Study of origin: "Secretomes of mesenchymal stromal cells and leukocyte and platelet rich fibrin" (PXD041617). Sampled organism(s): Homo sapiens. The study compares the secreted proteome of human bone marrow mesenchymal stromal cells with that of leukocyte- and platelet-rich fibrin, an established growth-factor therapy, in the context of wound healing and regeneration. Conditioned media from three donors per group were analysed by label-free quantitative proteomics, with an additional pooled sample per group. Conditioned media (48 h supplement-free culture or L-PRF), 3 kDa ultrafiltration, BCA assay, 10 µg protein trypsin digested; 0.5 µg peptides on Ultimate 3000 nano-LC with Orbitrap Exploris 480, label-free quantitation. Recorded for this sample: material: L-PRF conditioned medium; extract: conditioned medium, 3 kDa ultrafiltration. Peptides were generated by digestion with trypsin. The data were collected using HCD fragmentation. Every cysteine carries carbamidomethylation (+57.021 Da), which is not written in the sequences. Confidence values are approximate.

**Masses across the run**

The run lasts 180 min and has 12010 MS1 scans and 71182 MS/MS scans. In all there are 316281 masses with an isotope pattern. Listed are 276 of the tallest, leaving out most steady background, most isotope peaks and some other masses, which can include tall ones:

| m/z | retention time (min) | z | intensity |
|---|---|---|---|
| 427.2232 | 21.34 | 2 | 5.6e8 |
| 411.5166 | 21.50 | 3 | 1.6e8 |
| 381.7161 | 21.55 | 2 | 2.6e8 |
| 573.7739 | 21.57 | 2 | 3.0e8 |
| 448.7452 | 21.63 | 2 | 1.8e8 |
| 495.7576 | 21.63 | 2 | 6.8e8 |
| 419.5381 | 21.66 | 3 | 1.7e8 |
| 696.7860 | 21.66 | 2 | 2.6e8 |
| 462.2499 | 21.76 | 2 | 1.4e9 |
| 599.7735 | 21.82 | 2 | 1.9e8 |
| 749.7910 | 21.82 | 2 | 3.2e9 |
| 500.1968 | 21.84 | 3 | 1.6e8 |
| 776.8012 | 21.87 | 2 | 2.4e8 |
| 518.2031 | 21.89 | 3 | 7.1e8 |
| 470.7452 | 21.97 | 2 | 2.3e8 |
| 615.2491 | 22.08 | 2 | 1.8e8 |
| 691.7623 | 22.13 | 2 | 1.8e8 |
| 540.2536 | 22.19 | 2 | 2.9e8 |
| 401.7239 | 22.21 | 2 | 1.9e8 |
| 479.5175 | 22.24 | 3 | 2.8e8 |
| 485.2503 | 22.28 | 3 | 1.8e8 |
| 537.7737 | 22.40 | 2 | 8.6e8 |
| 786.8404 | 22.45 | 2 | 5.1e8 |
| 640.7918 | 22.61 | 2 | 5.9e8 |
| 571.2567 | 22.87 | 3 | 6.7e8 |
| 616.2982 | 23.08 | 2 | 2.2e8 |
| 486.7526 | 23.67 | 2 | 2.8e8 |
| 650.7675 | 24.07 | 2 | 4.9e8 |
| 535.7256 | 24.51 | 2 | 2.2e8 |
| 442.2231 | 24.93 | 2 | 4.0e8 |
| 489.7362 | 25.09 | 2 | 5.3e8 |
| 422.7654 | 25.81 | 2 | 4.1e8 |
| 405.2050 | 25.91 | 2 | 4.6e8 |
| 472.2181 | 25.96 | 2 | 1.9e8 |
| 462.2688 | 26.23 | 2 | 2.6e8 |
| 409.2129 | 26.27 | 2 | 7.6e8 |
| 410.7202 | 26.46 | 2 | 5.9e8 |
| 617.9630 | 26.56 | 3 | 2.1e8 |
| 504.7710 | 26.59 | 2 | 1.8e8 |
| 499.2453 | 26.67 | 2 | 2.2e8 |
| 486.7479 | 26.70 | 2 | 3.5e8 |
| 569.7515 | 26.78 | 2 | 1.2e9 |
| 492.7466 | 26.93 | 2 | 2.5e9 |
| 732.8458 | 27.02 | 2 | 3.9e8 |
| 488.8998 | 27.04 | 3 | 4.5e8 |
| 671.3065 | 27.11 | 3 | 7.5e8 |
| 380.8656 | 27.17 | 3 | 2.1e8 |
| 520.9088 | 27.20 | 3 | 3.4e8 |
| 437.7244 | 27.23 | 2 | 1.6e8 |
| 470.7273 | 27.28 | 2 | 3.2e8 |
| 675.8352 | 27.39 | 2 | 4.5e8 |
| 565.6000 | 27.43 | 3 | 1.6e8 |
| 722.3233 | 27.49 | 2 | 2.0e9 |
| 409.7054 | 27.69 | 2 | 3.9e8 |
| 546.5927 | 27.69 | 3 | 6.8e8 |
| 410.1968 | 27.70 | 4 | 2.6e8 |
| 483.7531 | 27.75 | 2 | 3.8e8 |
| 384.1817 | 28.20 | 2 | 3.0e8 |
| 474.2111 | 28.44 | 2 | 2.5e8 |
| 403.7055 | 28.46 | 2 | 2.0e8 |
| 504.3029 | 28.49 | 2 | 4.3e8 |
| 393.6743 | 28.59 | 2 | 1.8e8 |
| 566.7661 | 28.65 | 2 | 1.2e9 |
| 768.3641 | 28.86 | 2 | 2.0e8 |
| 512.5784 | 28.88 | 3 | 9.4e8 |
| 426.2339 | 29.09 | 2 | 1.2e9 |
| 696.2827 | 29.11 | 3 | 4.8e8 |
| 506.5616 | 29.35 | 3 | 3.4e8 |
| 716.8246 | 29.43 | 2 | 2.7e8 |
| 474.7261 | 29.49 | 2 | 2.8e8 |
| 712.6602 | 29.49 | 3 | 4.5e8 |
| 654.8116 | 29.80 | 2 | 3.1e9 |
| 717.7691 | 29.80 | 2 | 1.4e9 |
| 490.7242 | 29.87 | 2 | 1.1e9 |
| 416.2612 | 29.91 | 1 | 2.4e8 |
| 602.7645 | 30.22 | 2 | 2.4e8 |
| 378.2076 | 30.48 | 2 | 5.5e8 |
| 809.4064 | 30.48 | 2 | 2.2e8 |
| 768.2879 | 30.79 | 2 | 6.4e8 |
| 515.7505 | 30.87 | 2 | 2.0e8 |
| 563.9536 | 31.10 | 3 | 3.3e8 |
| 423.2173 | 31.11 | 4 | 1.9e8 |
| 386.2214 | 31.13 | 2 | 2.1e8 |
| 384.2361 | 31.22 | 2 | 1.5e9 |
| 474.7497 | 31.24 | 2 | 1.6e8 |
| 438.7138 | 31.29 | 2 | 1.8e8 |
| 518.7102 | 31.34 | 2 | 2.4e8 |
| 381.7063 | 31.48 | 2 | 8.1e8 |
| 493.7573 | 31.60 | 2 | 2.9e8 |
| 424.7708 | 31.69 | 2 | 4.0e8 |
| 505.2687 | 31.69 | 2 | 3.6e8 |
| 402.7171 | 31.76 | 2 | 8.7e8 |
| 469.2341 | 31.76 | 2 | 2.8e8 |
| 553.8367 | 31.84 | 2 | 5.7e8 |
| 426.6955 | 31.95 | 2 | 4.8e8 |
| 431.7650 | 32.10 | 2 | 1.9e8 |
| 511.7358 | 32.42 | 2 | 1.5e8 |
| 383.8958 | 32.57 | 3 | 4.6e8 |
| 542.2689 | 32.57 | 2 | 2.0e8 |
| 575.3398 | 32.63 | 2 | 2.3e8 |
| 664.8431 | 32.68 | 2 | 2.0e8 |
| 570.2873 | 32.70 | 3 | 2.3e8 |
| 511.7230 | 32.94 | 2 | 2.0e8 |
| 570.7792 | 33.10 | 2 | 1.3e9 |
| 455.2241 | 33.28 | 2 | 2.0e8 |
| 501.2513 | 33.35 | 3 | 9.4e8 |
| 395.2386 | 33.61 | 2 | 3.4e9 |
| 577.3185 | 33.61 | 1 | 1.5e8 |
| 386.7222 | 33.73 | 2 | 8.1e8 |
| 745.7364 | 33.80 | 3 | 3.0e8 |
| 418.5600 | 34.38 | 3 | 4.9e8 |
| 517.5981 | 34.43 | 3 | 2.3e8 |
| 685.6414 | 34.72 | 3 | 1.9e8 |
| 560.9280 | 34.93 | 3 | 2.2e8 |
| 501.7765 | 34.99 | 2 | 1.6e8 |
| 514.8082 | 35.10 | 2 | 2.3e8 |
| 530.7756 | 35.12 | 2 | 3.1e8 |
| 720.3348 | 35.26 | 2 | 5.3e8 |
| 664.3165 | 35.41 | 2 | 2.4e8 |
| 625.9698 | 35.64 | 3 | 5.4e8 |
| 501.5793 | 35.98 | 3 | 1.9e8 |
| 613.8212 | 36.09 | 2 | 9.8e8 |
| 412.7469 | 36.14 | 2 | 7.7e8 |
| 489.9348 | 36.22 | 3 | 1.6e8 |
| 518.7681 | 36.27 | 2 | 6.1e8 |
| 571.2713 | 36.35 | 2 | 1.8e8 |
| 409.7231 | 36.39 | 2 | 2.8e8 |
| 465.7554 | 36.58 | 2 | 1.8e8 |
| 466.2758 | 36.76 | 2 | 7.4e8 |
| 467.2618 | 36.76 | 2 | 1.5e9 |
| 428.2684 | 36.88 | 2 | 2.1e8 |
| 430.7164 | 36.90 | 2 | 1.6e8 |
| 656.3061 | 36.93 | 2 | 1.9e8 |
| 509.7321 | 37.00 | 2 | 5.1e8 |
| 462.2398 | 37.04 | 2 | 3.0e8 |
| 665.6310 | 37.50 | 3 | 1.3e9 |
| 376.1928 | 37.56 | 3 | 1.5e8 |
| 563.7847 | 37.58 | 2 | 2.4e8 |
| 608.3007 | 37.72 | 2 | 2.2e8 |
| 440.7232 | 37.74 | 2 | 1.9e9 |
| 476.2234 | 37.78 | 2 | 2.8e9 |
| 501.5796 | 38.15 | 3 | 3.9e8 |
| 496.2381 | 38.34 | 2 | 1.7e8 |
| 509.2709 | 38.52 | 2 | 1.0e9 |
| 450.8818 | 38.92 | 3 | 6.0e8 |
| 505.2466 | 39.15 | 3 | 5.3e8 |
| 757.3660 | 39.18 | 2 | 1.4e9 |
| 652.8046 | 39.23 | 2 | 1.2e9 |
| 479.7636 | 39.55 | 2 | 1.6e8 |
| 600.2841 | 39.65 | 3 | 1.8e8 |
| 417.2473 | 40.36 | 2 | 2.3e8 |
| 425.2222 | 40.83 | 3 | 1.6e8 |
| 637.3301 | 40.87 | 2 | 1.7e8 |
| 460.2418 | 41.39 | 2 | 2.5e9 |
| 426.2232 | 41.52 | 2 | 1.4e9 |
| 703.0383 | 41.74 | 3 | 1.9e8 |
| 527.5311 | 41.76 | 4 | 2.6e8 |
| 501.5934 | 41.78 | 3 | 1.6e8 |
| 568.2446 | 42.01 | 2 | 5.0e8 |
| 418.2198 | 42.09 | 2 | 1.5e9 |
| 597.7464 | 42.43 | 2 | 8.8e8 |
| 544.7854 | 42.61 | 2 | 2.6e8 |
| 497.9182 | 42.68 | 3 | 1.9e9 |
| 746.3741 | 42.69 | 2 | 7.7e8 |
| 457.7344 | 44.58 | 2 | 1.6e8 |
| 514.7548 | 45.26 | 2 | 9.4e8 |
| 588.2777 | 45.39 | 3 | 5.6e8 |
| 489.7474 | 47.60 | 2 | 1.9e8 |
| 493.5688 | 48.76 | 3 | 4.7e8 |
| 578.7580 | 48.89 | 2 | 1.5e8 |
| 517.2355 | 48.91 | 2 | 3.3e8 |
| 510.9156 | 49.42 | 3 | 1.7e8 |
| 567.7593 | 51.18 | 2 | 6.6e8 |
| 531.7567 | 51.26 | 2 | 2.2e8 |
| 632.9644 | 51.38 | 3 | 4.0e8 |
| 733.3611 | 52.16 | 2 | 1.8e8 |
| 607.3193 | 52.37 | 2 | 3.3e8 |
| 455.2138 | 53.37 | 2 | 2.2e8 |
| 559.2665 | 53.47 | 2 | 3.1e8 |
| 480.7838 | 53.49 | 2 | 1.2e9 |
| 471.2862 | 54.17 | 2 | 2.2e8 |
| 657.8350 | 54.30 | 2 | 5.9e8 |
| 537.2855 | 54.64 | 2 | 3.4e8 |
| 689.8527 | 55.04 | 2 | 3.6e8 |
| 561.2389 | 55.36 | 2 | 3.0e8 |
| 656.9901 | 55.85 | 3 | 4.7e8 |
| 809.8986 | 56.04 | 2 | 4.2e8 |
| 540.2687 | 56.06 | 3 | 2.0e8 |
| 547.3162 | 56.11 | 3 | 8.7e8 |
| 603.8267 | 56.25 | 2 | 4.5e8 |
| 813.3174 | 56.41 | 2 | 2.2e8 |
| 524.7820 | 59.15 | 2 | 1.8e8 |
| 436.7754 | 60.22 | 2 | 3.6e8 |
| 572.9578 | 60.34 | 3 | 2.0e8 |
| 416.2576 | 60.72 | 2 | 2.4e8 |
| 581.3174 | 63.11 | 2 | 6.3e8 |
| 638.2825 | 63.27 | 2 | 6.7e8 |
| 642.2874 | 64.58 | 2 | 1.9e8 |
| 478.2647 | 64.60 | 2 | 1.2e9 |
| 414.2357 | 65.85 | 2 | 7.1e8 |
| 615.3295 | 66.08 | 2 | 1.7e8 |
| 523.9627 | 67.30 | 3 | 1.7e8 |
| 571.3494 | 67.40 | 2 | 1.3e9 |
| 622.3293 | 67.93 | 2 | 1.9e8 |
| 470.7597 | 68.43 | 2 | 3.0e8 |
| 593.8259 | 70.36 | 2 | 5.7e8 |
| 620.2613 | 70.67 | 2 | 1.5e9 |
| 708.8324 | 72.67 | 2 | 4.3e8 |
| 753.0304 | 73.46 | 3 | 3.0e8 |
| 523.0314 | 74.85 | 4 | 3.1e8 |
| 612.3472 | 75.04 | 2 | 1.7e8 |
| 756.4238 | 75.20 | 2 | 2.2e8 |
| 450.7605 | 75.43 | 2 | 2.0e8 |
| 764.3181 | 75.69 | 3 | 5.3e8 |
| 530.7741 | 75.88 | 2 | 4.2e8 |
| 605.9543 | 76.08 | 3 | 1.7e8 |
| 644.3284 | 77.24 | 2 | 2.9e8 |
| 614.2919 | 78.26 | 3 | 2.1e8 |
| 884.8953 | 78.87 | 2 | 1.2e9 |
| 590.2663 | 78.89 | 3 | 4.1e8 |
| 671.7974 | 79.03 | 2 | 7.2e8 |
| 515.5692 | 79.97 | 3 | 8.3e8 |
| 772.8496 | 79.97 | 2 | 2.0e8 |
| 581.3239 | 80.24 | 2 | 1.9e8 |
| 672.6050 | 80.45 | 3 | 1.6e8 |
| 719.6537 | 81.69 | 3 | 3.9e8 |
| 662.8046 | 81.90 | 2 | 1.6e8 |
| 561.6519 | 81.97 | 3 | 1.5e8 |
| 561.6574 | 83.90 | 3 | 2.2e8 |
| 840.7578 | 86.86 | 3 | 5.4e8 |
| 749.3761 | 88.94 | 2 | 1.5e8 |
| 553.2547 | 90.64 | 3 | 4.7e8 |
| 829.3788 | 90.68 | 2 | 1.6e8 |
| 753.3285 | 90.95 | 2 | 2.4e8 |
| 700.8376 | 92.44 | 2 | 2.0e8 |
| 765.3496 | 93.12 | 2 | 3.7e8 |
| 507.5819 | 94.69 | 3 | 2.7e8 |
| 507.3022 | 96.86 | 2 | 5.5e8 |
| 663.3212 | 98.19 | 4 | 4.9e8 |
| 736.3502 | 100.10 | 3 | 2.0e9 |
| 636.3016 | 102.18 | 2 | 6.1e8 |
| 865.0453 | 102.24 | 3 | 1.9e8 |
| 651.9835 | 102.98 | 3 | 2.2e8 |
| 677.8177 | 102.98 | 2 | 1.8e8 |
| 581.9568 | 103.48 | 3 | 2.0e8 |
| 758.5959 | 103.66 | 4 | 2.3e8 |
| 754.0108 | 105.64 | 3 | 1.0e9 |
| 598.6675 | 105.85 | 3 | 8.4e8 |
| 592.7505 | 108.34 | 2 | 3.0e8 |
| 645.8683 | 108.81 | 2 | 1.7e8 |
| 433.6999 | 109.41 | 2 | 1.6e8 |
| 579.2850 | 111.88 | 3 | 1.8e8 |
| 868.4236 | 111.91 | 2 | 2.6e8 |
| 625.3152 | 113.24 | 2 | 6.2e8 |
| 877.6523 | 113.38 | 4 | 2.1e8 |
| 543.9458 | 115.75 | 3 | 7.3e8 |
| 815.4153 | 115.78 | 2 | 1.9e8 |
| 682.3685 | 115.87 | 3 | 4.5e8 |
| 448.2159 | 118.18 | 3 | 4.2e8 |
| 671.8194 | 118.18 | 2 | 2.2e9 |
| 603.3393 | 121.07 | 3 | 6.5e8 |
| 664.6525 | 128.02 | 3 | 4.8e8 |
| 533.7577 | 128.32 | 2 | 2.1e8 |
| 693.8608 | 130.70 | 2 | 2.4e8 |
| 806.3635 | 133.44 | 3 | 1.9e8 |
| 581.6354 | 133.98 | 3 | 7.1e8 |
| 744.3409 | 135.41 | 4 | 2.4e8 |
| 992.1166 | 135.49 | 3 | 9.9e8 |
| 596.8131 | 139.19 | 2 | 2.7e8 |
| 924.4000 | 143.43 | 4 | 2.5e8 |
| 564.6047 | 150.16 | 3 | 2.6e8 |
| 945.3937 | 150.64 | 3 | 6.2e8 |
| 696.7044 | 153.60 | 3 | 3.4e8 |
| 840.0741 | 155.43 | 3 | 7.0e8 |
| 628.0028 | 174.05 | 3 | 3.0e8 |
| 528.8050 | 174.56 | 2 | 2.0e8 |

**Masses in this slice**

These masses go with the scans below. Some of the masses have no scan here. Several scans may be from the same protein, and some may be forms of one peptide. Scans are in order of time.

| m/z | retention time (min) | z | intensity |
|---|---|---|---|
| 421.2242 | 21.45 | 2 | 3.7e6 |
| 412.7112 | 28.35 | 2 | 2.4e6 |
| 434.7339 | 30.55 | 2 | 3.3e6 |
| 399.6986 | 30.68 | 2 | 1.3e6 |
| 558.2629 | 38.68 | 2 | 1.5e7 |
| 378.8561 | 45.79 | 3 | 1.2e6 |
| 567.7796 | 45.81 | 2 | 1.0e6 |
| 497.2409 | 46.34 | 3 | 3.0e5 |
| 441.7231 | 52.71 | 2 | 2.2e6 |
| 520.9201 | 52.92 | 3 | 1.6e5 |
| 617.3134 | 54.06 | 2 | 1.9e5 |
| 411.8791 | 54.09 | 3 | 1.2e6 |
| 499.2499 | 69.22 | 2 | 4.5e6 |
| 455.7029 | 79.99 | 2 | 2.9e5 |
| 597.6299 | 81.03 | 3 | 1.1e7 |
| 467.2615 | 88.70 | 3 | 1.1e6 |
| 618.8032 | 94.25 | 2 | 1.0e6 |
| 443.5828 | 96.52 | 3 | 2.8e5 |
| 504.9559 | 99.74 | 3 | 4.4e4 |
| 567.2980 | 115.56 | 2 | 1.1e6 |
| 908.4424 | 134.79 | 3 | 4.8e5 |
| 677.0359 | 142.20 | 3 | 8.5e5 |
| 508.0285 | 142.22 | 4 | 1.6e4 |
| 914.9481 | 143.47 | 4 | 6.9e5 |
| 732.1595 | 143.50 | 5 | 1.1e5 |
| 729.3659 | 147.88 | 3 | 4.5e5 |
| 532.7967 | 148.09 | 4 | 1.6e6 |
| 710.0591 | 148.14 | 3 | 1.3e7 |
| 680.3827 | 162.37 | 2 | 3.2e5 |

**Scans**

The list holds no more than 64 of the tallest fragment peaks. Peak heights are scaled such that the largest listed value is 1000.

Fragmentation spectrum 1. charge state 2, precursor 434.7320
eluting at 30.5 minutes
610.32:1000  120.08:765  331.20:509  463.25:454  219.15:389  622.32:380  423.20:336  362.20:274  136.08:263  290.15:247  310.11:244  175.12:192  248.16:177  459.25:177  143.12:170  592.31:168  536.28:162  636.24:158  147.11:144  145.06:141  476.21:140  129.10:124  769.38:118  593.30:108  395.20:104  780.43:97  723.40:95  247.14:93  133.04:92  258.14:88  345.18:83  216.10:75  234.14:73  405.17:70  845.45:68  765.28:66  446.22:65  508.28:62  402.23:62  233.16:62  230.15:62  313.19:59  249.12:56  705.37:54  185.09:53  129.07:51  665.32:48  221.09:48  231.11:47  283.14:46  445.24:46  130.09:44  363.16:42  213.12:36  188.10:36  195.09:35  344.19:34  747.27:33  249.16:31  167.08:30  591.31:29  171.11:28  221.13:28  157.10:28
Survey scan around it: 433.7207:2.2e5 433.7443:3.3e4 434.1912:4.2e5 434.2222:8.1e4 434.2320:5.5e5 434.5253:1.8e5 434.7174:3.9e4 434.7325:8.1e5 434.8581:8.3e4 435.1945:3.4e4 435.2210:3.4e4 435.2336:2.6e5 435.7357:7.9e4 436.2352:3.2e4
Leading candidate: VFYGAPSK (prob. 99%)
Assignments: 120.08: Imm-F | 129.10: y1-H2O | 130.09: y1-NH3 | 136.08: Imm-Y | 147.11: y1 | 219.15: a2 | 221.13: y5-H2O++ | 234.14: y2 | 247.14: b2 | 313.19: y3-H2O | 331.20: y3 | 402.23: y4 | 459.25: y5 | 622.32: y6 | 769.38: y7

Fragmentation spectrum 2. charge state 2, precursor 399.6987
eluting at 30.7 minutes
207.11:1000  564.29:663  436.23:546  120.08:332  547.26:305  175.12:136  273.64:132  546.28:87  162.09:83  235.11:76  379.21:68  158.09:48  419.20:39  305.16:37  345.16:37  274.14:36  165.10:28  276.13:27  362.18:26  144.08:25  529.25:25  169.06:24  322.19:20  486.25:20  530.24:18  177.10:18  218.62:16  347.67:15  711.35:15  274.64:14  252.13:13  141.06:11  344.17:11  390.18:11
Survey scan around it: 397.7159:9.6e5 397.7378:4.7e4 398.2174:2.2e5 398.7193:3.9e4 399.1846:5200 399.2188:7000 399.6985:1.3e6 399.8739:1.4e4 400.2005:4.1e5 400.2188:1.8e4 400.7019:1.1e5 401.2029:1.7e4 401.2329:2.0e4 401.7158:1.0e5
Leading candidate: SFQGGFR (prob. 99%)
Assignments: 120.08: Imm-F | 158.09: y1-NH3 | 175.12: y1 | 207.11: a2 | 218.62: y4++ | 235.11: b2 | 276.13: int. FQ | 305.16: y2-NH3 | 322.19: y2 | 345.16: b3-H2O | 347.67: y6-NH3++ | 362.18: y3-NH3 | 379.21: y3 | 390.18: int. FQGG | 419.20: y4-NH3 | 436.23: y4 | 547.26: y5-NH3 | 564.29: y5 | 711.35: y6

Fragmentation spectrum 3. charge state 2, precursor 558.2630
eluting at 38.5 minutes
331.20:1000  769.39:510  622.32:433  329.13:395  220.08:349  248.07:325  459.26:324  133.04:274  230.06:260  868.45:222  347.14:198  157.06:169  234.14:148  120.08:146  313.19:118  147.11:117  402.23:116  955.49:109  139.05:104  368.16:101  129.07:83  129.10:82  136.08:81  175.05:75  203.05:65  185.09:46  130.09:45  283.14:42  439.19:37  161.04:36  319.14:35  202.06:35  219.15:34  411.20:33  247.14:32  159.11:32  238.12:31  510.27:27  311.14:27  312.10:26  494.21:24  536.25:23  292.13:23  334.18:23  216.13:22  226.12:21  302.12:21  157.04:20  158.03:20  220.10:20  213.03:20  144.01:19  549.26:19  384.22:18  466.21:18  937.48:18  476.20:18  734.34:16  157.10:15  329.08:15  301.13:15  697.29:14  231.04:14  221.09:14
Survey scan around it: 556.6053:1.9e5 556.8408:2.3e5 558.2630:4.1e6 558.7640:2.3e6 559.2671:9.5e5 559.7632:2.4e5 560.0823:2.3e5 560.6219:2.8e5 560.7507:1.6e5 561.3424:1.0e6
Compared with scan 1, the neutral mass is about 247.06 Da heavier. Recurring here: scan 1's y1, y2, y3, y4, y5, y6 and y7. Moved by the same mass: scan 1's b2 to 494.21 (b4 here).
Leading candidate: CSVFYGAPSK (prob. 99%)
Assignments: 120.08: Imm-F | 129.07: int. GA | 129.10: y1-H2O | 130.09: y1-NH3 | 133.04: a1 | 136.08: Imm-Y | 147.11: y1 | 157.10: int. PS-CO | 185.09: int. PS | 216.13: y2-H2O | 219.15: int. VF-CO | 220.08: a2 | 221.09: int. YG | 226.12: int. GAP | 230.06: b2-H2O | 234.14: y2 | 247.14: int. VF | 248.07: b2 | 283.14: int. FY-CO | 292.13: int. YGA | 311.14: int. FY | 313.19: y3-H2O | 319.14: a3 | 329.13: b3-H2O | 331.20: y3 | 334.18: int. SVF | 347.14: b3 | 368.16: int. FYG | 384.22: y4-H2O | 402.23: y4 | 459.26: y5 | 476.20: b4-H2O | 494.21: b4 | 549.26: precursor-H2O++ | 622.32: y6 | 769.39: y7 | 868.45: y8 | 937.48: y9-H2O | 955.49: y9

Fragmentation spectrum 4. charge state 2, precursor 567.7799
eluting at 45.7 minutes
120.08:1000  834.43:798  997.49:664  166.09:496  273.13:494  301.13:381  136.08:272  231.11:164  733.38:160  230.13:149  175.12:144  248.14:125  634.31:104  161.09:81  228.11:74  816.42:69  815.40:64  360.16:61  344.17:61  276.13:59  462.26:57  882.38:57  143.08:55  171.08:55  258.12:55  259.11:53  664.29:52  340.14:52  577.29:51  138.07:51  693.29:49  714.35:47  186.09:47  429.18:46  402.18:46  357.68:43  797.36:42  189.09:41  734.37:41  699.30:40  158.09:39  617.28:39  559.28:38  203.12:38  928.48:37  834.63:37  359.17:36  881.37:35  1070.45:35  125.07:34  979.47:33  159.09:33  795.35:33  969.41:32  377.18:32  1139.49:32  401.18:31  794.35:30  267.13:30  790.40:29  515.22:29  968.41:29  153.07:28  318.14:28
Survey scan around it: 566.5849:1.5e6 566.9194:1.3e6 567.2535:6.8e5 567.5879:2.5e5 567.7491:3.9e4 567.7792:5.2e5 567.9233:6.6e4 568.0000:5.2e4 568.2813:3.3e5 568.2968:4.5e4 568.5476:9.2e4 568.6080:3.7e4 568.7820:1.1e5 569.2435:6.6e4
Leading candidate: HYTVCIWR (prob. 99%)
Assignments: 136.08: Imm-Y | 158.09: y1-NH3 | 159.09: Imm-W | 175.12: y1 | 273.13: a2 | 301.13: b2 | 344.17: y2-NH3 | 402.18: b3 | 617.28: y4-NH3 | 634.31: y4 | 733.38: y5 | 816.42: y6-H2O | 834.43: y6 | 997.49: y7

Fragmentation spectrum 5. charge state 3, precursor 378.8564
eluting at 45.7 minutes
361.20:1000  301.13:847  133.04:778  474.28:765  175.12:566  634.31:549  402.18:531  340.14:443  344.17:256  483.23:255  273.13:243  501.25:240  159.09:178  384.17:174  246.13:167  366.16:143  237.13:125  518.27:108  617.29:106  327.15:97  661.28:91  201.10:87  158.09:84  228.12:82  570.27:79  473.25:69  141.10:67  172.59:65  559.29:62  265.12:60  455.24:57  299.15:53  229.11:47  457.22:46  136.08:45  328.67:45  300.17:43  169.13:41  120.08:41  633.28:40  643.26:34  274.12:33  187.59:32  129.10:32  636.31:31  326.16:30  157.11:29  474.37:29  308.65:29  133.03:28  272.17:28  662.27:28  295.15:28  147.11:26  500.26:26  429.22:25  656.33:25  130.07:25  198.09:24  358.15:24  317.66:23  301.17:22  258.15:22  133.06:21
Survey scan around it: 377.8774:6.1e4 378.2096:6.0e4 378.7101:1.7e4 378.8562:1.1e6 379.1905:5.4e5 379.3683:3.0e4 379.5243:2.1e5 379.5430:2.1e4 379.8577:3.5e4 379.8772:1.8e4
The same neutral mass as scan 4, at another charge and at about the same time. Recurring here: that scan's b2, b3, y1 and y4.
Leading candidate: HYTVCIWR (prob. 99%)
Assignments: 133.04: Imm-C(cam) | 136.08: Imm-Y | 157.11: y1-H2O | 158.09: y1-NH3 | 159.09: Imm-W | 172.59: y2-NH3++ | 175.12: y1 | 246.13: int. CI-CO | 265.12: int. YT | 272.17: int. IW-CO | 273.13: a2 | 274.12: int. CI | 300.17: int. IW | 301.13: b2 | 317.66: y4++ | 344.17: y2-NH3 | 361.20: y2 | 384.17: b3-H2O | 402.18: b3 | 473.25: a4 | 474.28: y3 | 483.23: b4-H2O | 501.25: b4 | 617.29: y4-NH3 | 633.28: a5 | 634.31: y4 | 643.26: b5-H2O | 661.28: b5

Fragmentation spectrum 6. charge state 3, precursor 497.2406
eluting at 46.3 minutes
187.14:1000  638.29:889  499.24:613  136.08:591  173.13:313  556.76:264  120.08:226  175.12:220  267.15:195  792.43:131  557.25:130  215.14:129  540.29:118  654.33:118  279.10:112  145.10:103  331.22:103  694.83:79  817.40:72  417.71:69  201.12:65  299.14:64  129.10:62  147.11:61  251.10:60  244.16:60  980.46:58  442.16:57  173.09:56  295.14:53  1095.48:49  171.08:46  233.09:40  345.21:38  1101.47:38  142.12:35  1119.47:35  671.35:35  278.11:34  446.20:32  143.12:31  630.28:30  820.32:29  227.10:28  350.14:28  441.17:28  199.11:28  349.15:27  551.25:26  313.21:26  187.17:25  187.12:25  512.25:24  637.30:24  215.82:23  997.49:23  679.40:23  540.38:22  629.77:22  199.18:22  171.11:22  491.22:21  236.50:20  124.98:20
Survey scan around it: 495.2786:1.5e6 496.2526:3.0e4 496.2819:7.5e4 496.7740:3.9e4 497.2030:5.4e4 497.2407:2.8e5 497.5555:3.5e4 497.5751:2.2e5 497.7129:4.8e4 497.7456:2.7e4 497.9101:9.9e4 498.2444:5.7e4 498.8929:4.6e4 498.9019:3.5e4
Leading candidate: TLYDYYNPERR (prob. 99%)
Assignments: 136.08: Imm-Y | 175.12: y1 | 187.14: a2 | 199.11: int. PE-CO | 215.14: b2 | 227.10: int. PE | 251.10: int. YD-CO | 278.11: int. YN | 279.10: int. YD | 331.22: y2 | 417.71: y6++ | 442.16: int. YDY | 499.24: y7++ | 540.29: y4-NH3 | 556.76: y8++ | 629.77: y9-NH3++ | 630.28: y9-NH3++ iso1 | 638.29: y9++ | 654.33: y5-NH3 | 671.35: y5 | 694.83: y10++ | 817.40: y6-NH3 | 980.46: y7-NH3 | 997.49: y7 | 1095.48: y8-NH3

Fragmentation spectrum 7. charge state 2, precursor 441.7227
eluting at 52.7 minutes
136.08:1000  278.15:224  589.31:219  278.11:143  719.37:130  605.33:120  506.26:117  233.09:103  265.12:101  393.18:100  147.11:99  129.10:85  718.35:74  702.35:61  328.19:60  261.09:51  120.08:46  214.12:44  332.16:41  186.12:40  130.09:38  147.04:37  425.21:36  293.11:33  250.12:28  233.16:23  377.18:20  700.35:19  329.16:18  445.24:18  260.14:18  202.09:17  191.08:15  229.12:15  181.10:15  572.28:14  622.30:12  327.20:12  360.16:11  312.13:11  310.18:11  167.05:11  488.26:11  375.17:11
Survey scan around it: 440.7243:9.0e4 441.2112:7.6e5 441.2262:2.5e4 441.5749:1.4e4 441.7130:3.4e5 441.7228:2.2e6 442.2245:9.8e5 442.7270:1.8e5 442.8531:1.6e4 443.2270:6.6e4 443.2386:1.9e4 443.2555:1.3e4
Leading candidate: YNVLDMK (prob. 99%)
Assignments: 129.10: y1-H2O | 130.09: y1-NH3 | 136.08: Imm-Y | 147.11: y1 | 186.12: int. NV-CO | 214.12: int. NV | 229.12: int. LD | 250.12: a2 | 260.14: y2-H2O | 261.09: b2-NH3 | 278.11: b2 | 278.15: y2 | 327.20: int. NVL | 328.19: int. VLD | 360.16: b3-NH3 | 375.17: y3-H2O | 377.18: b3 | 393.18: y3 | 488.26: y4-H2O | 506.26: y4 | 605.33: y5 | 702.35: y6-NH3 | 719.37: y6

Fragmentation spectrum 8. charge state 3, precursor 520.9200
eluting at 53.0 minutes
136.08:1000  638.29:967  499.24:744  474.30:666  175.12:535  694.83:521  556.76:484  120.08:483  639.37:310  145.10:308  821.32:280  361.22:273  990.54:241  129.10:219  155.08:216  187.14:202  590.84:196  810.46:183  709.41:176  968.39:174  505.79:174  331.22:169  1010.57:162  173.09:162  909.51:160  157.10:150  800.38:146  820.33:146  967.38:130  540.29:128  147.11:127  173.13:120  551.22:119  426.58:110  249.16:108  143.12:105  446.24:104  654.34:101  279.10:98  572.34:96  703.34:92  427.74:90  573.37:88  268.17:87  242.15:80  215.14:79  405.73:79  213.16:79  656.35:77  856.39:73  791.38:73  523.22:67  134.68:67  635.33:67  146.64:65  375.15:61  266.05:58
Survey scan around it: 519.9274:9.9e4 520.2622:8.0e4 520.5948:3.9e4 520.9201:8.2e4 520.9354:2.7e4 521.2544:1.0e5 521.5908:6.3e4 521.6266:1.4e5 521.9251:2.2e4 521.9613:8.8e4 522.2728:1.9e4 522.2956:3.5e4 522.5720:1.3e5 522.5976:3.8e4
Against scan 6, this peptide measures about 71.04 Da heavier. Shared peaks include that scan's y1, y2, y7++, y8++, y9++ and y10++.
Leading candidate: ATLYDYYNPERR (prob. 99%)
Assignments: 136.08: Imm-Y | 145.10: a2 | 155.08: b2-H2O | 173.09: b2 | 175.12: y1 | 187.14: int. TL-CO | 215.14: int. TL | 268.17: b3-H2O | 279.10: int. YD | 331.22: y2 | 499.24: y7++ | 540.29: y4-NH3 | 556.76: y8++ | 638.29: y9++ | 654.34: y5-NH3 | 694.83: y10++

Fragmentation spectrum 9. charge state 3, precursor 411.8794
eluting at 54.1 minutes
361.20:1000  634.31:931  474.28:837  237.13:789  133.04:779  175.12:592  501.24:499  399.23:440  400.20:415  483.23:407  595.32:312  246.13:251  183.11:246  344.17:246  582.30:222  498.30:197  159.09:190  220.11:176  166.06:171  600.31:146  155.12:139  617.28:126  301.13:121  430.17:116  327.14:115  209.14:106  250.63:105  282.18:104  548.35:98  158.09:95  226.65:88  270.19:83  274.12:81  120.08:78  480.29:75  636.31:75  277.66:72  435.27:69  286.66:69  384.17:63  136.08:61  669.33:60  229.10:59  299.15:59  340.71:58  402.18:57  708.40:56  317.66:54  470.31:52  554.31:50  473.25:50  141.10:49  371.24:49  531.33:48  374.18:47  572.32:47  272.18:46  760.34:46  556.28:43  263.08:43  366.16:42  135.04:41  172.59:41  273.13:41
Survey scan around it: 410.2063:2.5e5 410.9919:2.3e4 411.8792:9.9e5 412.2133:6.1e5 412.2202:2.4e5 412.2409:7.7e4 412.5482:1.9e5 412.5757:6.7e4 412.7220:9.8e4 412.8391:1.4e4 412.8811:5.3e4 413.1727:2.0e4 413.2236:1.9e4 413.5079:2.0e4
Relative to scan 5, this peptide measures about 99.07 Da heavier. Recurring here: scan 5's y1, y2, y3, y4 and y4++. Moved by the same mass: scan 5's b2 to 400.20 (b3 here), b3 to 501.24 (b4 here), b4 to 600.31 (b5 here), b5 to 760.34 (b6 here).
Leading candidate: VHYTVCIWR (prob. 99%)
Assignments: 133.04: Imm-C(cam) | 136.08: Imm-Y | 158.09: y1-NH3 | 159.09: Imm-W | 172.59: y2-NH3++ | 175.12: y1 | 209.14: a2 | 237.13: b2 | 246.13: int. CI-CO | 273.13: int. HY-CO | 274.12: int. CI | 301.13: int. HY | 317.66: y4++ | 344.17: y2-NH3 | 361.20: y2 | 400.20: b3 | 473.25: a4 | 474.28: y3 | 483.23: b4-H2O | 501.24: b4 | 572.32: a5 | 582.30: b5-H2O | 600.31: b5 | 617.28: y4-NH3 | 634.31: y4 | 760.34: b6

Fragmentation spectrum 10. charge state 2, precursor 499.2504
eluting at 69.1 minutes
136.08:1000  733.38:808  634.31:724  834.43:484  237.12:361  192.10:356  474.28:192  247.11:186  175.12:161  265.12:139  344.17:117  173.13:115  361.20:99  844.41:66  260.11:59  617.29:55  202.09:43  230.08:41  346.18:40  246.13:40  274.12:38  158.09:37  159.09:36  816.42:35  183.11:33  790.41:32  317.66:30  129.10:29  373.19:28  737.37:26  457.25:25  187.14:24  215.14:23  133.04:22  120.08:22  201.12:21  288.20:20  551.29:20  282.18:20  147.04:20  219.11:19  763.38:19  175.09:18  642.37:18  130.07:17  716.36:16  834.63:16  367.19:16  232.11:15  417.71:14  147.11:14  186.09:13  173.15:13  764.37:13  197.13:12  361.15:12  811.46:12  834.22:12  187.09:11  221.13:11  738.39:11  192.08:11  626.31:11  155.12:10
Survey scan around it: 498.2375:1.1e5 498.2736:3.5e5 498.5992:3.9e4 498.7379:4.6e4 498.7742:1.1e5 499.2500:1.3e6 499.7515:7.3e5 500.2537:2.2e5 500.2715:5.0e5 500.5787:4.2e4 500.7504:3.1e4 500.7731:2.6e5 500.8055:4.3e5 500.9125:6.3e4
Relative to scan 4, the neutral mass is about 137.06 Da lighter. Shared peaks include scan 4's y1, y4, y5 and y6. Moved by the same mass: scan 4's b3 to 265.12 (b2 here).
Leading candidate: YTVCIWR (prob. 99%)
Assignments: 133.04: Imm-C(cam) | 136.08: Imm-Y | 158.09: y1-NH3 | 159.09: Imm-W | 173.13: int. TV-CO | 175.12: y1 | 183.11: int. TV-H2O | 201.12: int. TV | 232.11: int. VC-CO | 237.12: a2 | 246.13: int. CI-CO | 247.11: b2-H2O | 260.11: int. VC | 265.12: b2 | 274.12: int. CI | 317.66: y4++ | 344.17: y2-NH3 | 346.18: b3-H2O | 361.15: int. TVC | 361.20: y2 | 367.19: y5++ | 373.19: int. VCI | 417.71: y6++ | 457.25: y3-NH3 | 474.28: y3 | 617.29: y4-NH3 | 634.31: y4 | 716.36: y5-NH3 | 733.38: y5 | 816.42: y6-H2O | 834.43: y6

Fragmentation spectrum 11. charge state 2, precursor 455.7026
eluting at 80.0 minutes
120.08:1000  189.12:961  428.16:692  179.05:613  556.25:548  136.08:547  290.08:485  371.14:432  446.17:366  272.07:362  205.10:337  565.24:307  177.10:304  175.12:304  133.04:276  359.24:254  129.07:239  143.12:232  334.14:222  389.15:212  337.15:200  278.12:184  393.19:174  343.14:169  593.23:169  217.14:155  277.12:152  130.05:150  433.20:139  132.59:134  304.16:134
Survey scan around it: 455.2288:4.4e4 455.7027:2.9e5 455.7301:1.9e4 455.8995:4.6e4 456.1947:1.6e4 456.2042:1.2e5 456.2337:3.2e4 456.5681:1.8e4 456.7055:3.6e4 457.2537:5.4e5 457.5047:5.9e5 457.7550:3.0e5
Leading candidate: ECVGFEAV (prob. 98%)
Assignments: 120.08: Imm-F | 133.04: Imm-C(cam) | 177.10: int. GF-CO | 189.12: y2 | 205.10: int. GF | 272.07: b2-H2O | 277.12: int. FE | 290.08: b2 | 304.16: int. VGF | 334.14: int. GFE | 371.14: b3-H2O | 389.15: b3 | 428.16: b4-H2O | 446.17: b4 | 565.24: a5 | 593.23: b5

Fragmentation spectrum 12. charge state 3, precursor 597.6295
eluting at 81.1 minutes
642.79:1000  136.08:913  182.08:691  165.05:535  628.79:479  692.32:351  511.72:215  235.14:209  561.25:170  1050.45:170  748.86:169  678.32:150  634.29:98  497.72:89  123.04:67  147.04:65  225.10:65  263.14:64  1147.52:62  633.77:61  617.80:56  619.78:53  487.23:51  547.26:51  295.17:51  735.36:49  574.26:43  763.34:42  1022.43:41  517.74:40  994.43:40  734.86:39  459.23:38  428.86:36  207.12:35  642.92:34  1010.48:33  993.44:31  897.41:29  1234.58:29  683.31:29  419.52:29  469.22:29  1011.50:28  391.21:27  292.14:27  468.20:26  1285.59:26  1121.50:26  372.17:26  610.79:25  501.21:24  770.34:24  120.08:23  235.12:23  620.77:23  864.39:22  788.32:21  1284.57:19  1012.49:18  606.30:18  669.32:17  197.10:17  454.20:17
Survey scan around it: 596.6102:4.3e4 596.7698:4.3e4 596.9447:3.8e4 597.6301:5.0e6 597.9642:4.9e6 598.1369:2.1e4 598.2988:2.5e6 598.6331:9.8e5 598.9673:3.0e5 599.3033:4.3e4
Leading candidate: YVSHFETEGPHVLLY (prob. 99%)
Assignments: 120.08: Imm-F | 136.08: Imm-Y | 182.08: y1 | 197.10: int. SH-CO | 207.12: int. PH-CO | 225.10: int. SH | 235.12: int. PH | 235.14: a2 | 263.14: b2 | 292.14: int. GPH | 295.17: y2 | 372.17: int. SHF | 459.23: a4 | 469.22: b4-H2O | 487.23: b4 | 501.21: int. SHFE | 633.77: b11-H2O++ | 642.79: b11++ | 692.32: b12++ | 748.86: b13++ | 763.34: b6 | 864.39: b7 | 993.44: b8 | 1050.45: b9 | 1284.57: b11

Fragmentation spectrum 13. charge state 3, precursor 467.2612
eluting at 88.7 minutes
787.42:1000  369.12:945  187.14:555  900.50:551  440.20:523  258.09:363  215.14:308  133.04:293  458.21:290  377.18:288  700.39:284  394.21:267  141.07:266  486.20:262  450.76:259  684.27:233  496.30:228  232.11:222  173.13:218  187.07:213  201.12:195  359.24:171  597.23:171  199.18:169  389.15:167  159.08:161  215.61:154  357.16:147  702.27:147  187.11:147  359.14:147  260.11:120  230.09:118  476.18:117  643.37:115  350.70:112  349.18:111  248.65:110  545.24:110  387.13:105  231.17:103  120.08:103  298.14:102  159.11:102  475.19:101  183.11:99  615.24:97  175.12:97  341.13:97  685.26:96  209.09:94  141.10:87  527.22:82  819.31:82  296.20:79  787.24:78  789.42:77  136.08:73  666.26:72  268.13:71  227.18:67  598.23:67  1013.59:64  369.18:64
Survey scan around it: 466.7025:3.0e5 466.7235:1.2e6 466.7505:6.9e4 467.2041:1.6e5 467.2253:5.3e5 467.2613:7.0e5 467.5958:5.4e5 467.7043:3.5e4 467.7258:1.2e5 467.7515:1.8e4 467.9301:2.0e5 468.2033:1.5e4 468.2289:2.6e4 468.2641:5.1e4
Leading candidate: ADVTLLSGFHALR (prob. 99%)
Assignments: 120.08: Imm-F | 159.08: a2 | 175.12: y1 | 187.07: b2 | 248.65: y4++ | 268.13: b3-H2O | 350.70: y6++ | 359.24: y3 | 369.18: b4-H2O | 394.21: y7++ | 450.76: y8++ | 496.30: y4 | 643.37: y5 | 700.39: b7 | 787.42: y7 | 900.50: y8 | 1013.59: y9

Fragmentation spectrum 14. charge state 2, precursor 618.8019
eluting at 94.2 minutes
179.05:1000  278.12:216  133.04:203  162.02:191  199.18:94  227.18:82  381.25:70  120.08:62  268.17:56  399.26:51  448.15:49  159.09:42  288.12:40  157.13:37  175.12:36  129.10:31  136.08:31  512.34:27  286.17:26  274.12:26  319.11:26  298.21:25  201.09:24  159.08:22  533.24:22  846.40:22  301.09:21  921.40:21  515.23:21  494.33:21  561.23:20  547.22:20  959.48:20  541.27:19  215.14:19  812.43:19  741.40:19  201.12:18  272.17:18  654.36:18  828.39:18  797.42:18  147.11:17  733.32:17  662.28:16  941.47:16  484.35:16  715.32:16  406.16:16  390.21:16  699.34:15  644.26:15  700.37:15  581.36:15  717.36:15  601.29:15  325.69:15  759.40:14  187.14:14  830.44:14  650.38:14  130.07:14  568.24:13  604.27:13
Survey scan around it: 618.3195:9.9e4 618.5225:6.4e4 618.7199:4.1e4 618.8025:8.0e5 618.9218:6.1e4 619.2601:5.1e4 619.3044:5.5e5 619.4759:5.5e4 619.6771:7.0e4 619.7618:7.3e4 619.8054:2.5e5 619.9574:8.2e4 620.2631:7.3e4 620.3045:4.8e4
Leading candidate: LLATLCSAEVC (prob. 99%)
Assignments: 133.04: Imm-C(cam) | 159.08: int. SA | 179.05: y1 | 187.14: int. TL-CO | 199.18: a2 | 201.09: int. AE | 215.14: int. TL | 227.18: b2 | 268.17: int. LAT-H2O | 274.12: int. LC | 278.12: y2 | 286.17: int. LAT | 288.12: int. SAE | 298.21: b3 | 301.09: int. CSA-H2O | 319.11: int. CSA | 381.25: b4-H2O | 399.26: b4 | 448.15: int. CSAE | 484.35: a5 | 494.33: b5-H2O | 512.34: b5 | 547.22: y5-H2O | 654.36: b6-H2O | 741.40: b7-H2O | 759.40: b7 | 812.43: b8-H2O | 830.44: b8 | 921.40: y8-H2O | 941.47: b9-H2O | 959.48: b9

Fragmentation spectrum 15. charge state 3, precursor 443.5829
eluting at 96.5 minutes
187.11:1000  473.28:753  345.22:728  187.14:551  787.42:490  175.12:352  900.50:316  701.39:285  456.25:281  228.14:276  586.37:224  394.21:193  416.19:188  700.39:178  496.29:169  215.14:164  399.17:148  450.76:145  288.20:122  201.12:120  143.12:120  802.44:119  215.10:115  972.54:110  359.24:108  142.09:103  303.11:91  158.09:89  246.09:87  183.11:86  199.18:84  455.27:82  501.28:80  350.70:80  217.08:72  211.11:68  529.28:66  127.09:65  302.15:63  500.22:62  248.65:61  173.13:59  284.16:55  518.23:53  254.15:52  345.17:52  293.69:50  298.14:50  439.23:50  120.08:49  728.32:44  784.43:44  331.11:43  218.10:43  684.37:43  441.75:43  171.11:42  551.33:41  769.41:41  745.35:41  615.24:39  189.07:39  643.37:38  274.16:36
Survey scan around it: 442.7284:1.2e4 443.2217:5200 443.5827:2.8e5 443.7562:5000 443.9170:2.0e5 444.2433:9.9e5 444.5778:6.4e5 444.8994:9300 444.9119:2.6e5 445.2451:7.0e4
Against scan 13, this peptide measures about 71.03 Da lighter. The peaks in common include that scan's y4, y4++, y5, y6++, y7, y7++, y8 and y8++.
Leading candidate: DVTLLSGFHALR (prob. 99%)
Assignments: 120.08: Imm-F | 158.09: y1-NH3 | 175.12: y1 | 187.11: a2 | 215.10: b2 | 248.65: y4++ | 288.20: y2 | 298.14: b3-H2O | 350.70: y6++ | 359.24: y3 | 394.21: y7++ | 441.75: y8-H2O++ | 450.76: y8++ | 496.29: y4 | 643.37: y5 | 700.39: y6 | 769.41: y7-H2O | 787.42: y7 | 900.50: y8

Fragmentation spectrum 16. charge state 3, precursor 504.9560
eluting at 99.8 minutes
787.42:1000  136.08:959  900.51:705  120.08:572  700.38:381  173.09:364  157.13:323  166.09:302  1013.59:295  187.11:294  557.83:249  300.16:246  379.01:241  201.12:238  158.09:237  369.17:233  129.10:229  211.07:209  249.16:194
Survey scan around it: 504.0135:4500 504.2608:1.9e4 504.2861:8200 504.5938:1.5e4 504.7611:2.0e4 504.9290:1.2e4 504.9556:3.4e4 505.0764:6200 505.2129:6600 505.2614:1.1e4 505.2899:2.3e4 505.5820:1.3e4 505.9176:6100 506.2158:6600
Compared with scan 13, the neutral mass is about 113.08 Da heavier. The peaks in common include scan 13's y7, y8 and y9. Moved by the same mass: that scan's b2 to 300.16 (b3 here).
Leading candidate: IADVTLLSGFHALR (prob. 90%)
Assignments: 120.08: Imm-F | 157.13: a2 | 158.09: y1-NH3 | 201.12: int. VT | 300.16: b3 | 557.83: y10++ | 700.38: y6 | 787.42: y7 | 900.51: y8 | 1013.59: y9

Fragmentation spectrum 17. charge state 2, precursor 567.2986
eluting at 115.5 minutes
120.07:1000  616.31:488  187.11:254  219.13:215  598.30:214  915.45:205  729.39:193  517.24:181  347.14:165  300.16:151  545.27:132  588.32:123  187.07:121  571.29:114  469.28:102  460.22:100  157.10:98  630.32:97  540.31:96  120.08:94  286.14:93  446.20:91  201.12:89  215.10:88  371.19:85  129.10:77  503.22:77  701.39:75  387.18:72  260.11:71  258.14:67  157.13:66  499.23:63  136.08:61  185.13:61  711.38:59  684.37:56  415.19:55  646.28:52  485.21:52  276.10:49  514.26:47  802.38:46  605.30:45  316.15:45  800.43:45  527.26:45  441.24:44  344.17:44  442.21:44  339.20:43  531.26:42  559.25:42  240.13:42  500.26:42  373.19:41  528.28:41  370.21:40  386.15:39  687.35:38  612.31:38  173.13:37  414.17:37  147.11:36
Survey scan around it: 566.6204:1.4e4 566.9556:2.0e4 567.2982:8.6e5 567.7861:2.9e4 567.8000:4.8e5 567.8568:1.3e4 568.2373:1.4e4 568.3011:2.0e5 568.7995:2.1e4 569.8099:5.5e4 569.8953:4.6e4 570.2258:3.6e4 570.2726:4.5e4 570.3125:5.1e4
Leading candidate: VGLSGMAIADVT (prob. 99%)
Assignments: 120.07: y1 | 129.10: a2 | 157.10: b2 | 157.13: int. AI-CO | 185.13: int. AI | 187.07: int. AD | 187.11: int. DV-CO | 201.12: y2-H2O | 215.10: int. DV | 219.13: y2 | 240.13: int. GLS-H2O | 258.14: int. GLS | 260.11: int. GMA | 276.10: int. SGM | 286.14: int. ADV | 300.16: int. IAD | 316.15: y3-H2O | 339.20: b4-H2O | 347.14: int. SGMA | 371.19: int. AIAD | 373.19: int. GMAI | 387.18: y4-H2O | 527.26: b6-H2O | 545.27: b6 | 588.32: a7 | 598.30: b7-H2O | 616.31: b7 | 711.38: b8-H2O | 729.39: b8 | 800.43: b9 | 915.45: b10

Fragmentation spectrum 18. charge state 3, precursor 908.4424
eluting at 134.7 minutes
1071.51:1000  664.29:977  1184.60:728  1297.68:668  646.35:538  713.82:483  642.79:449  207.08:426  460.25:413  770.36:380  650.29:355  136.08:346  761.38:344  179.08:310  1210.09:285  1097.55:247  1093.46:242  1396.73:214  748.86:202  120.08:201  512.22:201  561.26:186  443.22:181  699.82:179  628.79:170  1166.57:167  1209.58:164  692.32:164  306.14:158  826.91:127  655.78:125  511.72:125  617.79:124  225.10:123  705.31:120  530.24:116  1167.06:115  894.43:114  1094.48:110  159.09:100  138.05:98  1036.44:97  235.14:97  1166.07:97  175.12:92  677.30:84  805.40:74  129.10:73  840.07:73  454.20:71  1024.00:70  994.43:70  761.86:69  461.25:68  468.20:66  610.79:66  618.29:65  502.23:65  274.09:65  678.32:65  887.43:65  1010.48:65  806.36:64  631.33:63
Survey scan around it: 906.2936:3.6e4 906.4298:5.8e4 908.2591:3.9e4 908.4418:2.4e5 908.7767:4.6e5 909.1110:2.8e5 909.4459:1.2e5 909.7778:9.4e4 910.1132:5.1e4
Leading candidate: (+43.01)-YVSHFETEGPHVLLYFDSVPTSR (prob. 90%)
Assignments: 120.08: Imm-F | 136.08: Imm-Y | 175.12: y1 | 179.08: a1 | 207.08: b1 | 225.10: int. SH | 306.14: b2 | 443.22: y4-NH3 | 454.20: b7++ | 460.25: y4 | 512.22: b4-H2O | 530.24: b4 | 646.35: y6 | 664.29: b11++ | 677.30: b5 | 713.82: b12++ | 761.38: y7 | 770.36: b13++ | 826.91: b14++ | 1024.00: y18++ | 1036.44: b8 | 1071.51: y9 | 1093.46: b9 | 1097.55: y19++ | 1166.07: y20++ | 1166.57: y10-H2O | 1184.60: y10 | 1209.58: y21++ | 1210.09: y21++ iso1 | 1297.68: y11

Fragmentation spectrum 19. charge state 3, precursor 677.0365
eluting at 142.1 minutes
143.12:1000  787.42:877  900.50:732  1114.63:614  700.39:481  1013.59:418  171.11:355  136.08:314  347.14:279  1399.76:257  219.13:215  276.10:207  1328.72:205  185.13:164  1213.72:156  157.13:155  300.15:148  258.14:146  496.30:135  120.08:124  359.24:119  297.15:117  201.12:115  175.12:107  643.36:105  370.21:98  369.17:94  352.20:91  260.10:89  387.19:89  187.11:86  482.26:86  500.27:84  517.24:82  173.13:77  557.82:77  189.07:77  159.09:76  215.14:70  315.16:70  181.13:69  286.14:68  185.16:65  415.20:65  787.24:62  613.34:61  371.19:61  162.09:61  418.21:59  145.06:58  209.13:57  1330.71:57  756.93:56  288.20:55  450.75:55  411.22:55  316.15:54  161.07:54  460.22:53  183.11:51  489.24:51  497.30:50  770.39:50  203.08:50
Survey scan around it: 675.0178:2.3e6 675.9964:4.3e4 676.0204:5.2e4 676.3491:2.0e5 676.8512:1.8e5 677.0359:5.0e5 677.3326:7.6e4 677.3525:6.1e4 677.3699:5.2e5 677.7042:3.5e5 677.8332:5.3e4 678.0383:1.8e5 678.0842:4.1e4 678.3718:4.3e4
Against scan 16, this peptide measures about 516.24 Da heavier. Recurring here: that scan's y6, y7, y8, y9 and y10++.
Leading candidate: GLSGMAIADVTLLSGFHALR (prob. 99%)
Assignments: 120.08: Imm-F | 143.12: a2 | 145.06: int. SG | 157.13: int. AI-CO | 161.07: int. GM-CO | 171.11: b2 | 173.13: int. LS-CO | 175.12: y1 | 183.11: int. LS-H2O | 185.13: int. AI | 189.07: int. GM | 201.12: int. LS | 203.08: int. MA | 215.14: int. TL | 258.14: b3 | 260.10: int. GMA | 276.10: int. SGM | 286.14: int. ADV | 288.20: y2 | 297.15: b4-H2O | 300.15: int. IAD | 315.16: b4 | 347.14: int. SGMA | 359.24: y3 | 387.19: int. ADVT | 450.75: y8++ | 489.24: a6 | 496.30: y4 | 517.24: b6 | 557.82: y10++ | 643.36: y5 | 700.39: y6 | 756.93: y14++ | 770.39: y7-NH3 | 787.42: y7 | 900.50: y8 | 1013.59: y9 | 1114.63: y10 | 1328.72: y12 | 1399.76: y13

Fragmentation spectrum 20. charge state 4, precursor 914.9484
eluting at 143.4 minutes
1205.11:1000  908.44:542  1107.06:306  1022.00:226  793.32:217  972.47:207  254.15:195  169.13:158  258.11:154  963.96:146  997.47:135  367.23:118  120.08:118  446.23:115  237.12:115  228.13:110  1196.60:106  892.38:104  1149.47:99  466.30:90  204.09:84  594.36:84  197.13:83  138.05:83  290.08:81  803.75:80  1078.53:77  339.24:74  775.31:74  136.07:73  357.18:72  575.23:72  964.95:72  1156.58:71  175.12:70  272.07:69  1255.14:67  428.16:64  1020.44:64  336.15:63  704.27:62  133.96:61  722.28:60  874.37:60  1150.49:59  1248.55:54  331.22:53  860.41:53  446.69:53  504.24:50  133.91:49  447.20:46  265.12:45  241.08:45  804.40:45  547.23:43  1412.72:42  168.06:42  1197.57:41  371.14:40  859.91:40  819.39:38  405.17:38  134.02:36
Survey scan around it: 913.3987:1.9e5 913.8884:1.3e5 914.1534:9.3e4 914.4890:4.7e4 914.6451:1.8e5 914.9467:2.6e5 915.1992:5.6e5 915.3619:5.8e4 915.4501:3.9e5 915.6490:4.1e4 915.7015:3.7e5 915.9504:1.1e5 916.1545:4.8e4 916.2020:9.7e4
Relative to scan 6, the neutral mass is about 2167.06 Da heavier. The peaks in common include scan 6's y1, y2 and y7.
Leading candidate: ECVGFEAVQEVPVGLVQPASATLYDYYNPERR (prob. 99%)
Assignments: 120.08: Imm-F | 136.07: Imm-Y | 169.13: int. VP-CO | 175.12: y1 | 197.13: int. VP | 228.13: int. VQ | 254.15: int. PVG | 258.11: int. QE | 272.07: b2-H2O | 290.08: b2 | 331.22: y2 | 357.18: int. VQE | 367.23: int. PVGL | 371.14: b3-H2O | 405.17: int. GFEA | 428.16: b4-H2O | 466.30: int. PVGLV | 575.23: b5-H2O | 594.36: int. PVGLVQ | 704.27: b6-H2O | 722.28: b6 | 775.31: b7-H2O | 793.32: b7 | 803.75: y21+++ | 859.91: y14++ | 860.41: y14++ iso1 | 874.37: b8-H2O | 892.38: b8 | 908.44: y15++ | 963.96: y16-NH3++ | 972.47: y16++ | 997.47: y7 | 1020.44: b9 | 1022.00: y17++ | 1078.53: y18++ | 1107.06: y19++ | 1149.47: b10 | 1156.58: y20++ | 1196.60: y21-NH3++ | 1205.11: y21++ | 1248.55: b11

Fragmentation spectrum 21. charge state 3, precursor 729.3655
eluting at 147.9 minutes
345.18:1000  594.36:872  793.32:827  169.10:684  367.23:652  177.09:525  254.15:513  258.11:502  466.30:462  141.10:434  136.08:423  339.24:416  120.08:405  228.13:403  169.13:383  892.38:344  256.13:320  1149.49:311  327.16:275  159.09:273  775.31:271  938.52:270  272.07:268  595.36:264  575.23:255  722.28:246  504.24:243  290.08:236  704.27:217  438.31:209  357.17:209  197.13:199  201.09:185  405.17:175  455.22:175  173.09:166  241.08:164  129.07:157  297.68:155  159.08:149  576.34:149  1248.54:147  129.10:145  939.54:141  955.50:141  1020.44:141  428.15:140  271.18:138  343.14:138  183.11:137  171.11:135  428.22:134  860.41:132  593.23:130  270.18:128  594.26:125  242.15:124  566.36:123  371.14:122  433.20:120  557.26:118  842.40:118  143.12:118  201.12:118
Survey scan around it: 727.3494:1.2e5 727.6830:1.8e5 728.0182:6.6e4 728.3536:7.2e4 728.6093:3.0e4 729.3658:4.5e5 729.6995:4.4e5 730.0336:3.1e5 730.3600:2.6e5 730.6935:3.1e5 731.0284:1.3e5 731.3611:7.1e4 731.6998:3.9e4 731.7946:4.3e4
Relative to scan 20, the neutral mass is about 1470.69 Da lighter. The peaks in common include scan 20's b2, b6, b7, b8, b9, b10 and b11.
Leading candidate: ECVGFEAVQEVPVGLVQPASA (prob. 99%)
Assignments: 120.08: Imm-F | 159.08: y2-H2O | 177.09: y2 | 254.15: int. PVG | 256.13: int. PAS | 270.18: int. VGL | 272.07: b2-H2O | 290.08: b2 | 327.16: y4-H2O | 345.18: y4 | 357.17: int. VQE | 367.23: int. PVGL | 371.14: b3-H2O | 405.17: int. GFEA | 428.15: b4-H2O | 433.20: int. VGFE | 455.22: y5-H2O | 466.30: int. PVGLV | 575.23: b5-H2O | 593.23: b5 | 594.36: int. PVGLVQ | 704.27: b6-H2O | 722.28: b6 | 793.32: b7 | 892.38: b8 | 938.52: y10 | 1020.44: b9 | 1149.49: b10 | 1248.54: b11

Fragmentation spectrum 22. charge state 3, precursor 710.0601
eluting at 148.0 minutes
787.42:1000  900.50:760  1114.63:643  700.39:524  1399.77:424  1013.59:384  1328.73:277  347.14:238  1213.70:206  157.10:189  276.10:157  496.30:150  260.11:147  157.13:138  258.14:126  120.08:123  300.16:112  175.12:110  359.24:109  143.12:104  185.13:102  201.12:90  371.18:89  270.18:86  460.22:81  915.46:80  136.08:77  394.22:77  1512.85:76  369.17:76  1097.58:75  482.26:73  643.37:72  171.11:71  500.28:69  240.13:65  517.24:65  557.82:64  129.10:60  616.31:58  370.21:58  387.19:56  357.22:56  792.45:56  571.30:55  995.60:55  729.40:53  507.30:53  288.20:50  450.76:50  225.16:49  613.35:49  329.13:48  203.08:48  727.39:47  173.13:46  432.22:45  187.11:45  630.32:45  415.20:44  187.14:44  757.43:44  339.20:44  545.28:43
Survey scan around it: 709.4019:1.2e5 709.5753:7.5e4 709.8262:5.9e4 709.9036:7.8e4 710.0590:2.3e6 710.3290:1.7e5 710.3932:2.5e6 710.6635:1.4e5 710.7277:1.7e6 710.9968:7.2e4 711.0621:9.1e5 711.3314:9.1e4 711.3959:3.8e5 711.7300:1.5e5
Against scan 19, this peptide measures about 99.07 Da heavier. The peaks in common include scan 19's y7, y8, y8++, y9, y10, y10++, y12 and y13. Shifted by that mass: that scan's b2 to 270.18 (b3 here), b6 to 616.31 (b7 here).
Leading candidate: VGLSGMAIADVTLLSGFHALR (prob. 99%)
Assignments: 120.08: Imm-F | 129.10: a2 | 143.12: int. GL-CO | 157.10: b2 | 157.13: int. AI-CO | 171.11: int. GL | 173.13: int. LS-CO | 175.12: y1 | 185.13: int. AI | 201.12: int. LS | 203.08: int. MA | 240.13: int. GLS-H2O | 258.14: int. GLS | 260.11: int. GMA | 270.18: b3 | 276.10: int. SGM | 288.20: y2 | 300.16: int. IAD | 339.20: b4-H2O | 347.14: int. SGMA | 359.24: y3 | 387.19: int. ADVT | 394.22: y7++ | 450.76: y8++ | 496.30: y4 | 507.30: y9++ | 557.82: y10++ | 616.31: b7 | 643.37: y5 | 700.39: y6 | 729.40: b8 | 787.42: y7 | 792.45: y15++ | 900.50: y8 | 915.46: b10 | 1013.59: y9 | 1114.63: y10 | 1213.70: y11 | 1328.73: y12 | 1399.77: y13 | 1512.85: y14

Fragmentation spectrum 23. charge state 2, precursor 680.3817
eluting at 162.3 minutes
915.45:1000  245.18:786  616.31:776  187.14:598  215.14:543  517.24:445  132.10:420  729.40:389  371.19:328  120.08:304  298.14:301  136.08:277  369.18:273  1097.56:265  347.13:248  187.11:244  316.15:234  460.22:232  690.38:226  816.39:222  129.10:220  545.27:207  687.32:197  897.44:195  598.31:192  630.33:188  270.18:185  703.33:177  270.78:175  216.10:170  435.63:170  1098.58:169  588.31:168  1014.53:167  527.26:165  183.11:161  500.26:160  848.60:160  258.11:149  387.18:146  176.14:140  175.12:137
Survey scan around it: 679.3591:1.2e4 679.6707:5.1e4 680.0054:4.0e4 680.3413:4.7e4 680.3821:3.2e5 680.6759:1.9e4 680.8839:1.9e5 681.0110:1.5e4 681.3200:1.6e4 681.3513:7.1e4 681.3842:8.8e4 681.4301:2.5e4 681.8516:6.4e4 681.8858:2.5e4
Compared with scan 17, the neutral mass is about 226.17 Da heavier. Shared peaks include that scan's b6, b7, b8 and b10.
Leading candidate: VGLSGMAIADVTLL (prob. 99%)
Assignments: 129.10: a2 | 132.10: y1 | 187.14: int. TL-CO | 215.14: int. TL | 245.18: y2 | 270.18: b3 | 298.14: int. DVT-H2O | 316.15: int. DVT | 347.13: int. SGMA | 371.19: int. AIAD | 527.26: b6-H2O | 545.27: b6 | 598.31: b7-H2O | 616.31: b7 | 729.40: b8 | 897.44: b10-H2O | 915.45: b10 | 1014.53: b11 | 1097.56: b12-H2O

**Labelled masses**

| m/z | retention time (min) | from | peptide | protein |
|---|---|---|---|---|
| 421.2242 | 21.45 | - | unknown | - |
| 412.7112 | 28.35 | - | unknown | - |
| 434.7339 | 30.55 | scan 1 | VFYGAPSK | C4B (or a close relative) |
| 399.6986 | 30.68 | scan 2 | SFQGGFR | C4B (or a close relative) |
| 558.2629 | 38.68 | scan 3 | CSVFYGAPSK | C4B (or a close relative) |
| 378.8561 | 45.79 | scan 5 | HYTVCIWR | C4B (or a close relative) |
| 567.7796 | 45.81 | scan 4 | HYTVCIWR | C4B (or a close relative) |
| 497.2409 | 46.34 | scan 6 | TLYDYYNPERR | C4B (or a close relative) |
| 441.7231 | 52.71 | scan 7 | YNVLDMK | C4B (or a close relative) |
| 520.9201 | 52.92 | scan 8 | ATLYDYYNPERR | C4B (or a close relative) |
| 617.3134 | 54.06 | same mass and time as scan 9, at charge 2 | VHYTVCIWR | C4B (or a close relative) |
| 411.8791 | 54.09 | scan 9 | VHYTVCIWR | C4B (or a close relative) |
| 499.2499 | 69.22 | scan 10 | YTVCIWR | C4B (or a close relative) |
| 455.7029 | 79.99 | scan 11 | ECVGFEAV | C4B (or a close relative) |
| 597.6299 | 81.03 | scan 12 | YVSHFETEGPHVLLY | C4B (or a close relative) |
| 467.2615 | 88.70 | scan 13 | ADVTLLSGFHALR | C4B (or a close relative) |
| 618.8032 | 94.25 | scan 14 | LLATLCSAEVC | C4B (or a close relative) |
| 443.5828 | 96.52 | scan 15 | DVTLLSGFHALR | C4B (or a close relative) |
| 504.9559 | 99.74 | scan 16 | IADVTLLSGFHALR | C4B (or a close relative) |
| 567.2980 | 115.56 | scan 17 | VGLSGMAIADVT | C4B (or a close relative) |
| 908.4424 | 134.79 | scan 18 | (+43.01)-YVSHFETEGPHVLLYFDSVPTSR | C4B (or a close relative) |
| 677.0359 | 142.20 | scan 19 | GLSGMAIADVTLLSGFHALR | C4B (or a close relative) |
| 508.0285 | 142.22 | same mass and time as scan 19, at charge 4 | GLSGMAIADVTLLSGFHALR | C4B (or a close relative) |
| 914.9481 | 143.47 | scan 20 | ECVGFEAVQEVPVGLVQPASATLYDYYNPERR | C4B (or a close relative) |
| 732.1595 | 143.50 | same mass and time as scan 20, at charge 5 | ECVGFEAVQEVPVGLVQPASATLYDYYNPERR | C4B (or a close relative) |
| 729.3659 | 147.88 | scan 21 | ECVGFEAVQEVPVGLVQPASA | C4B (or a close relative) |
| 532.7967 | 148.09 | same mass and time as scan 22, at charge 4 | VGLSGMAIADVTLLSGFHALR | C4B (or a close relative) |
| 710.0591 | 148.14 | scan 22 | VGLSGMAIADVTLLSGFHALR | C4B (or a close relative) |
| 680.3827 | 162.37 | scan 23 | VGLSGMAIADVTLL | C4B (or a close relative) |

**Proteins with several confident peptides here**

- Scans 1, 2, 3, 4, 5, 6, 7, 8, 9, 10, 11, 12, 13, 14, 15, 16, 17, 18, 19, 20, 21, 22 and 23: 22 peptides of Complement C4-B (C4B, P0C0L5). These scans cover residues 1294-1300, 1384-1390, 1466-1474, 1478-1498, 1511-1575 and 1578-1588 of its 1744 residues. Each could also come from a close relative.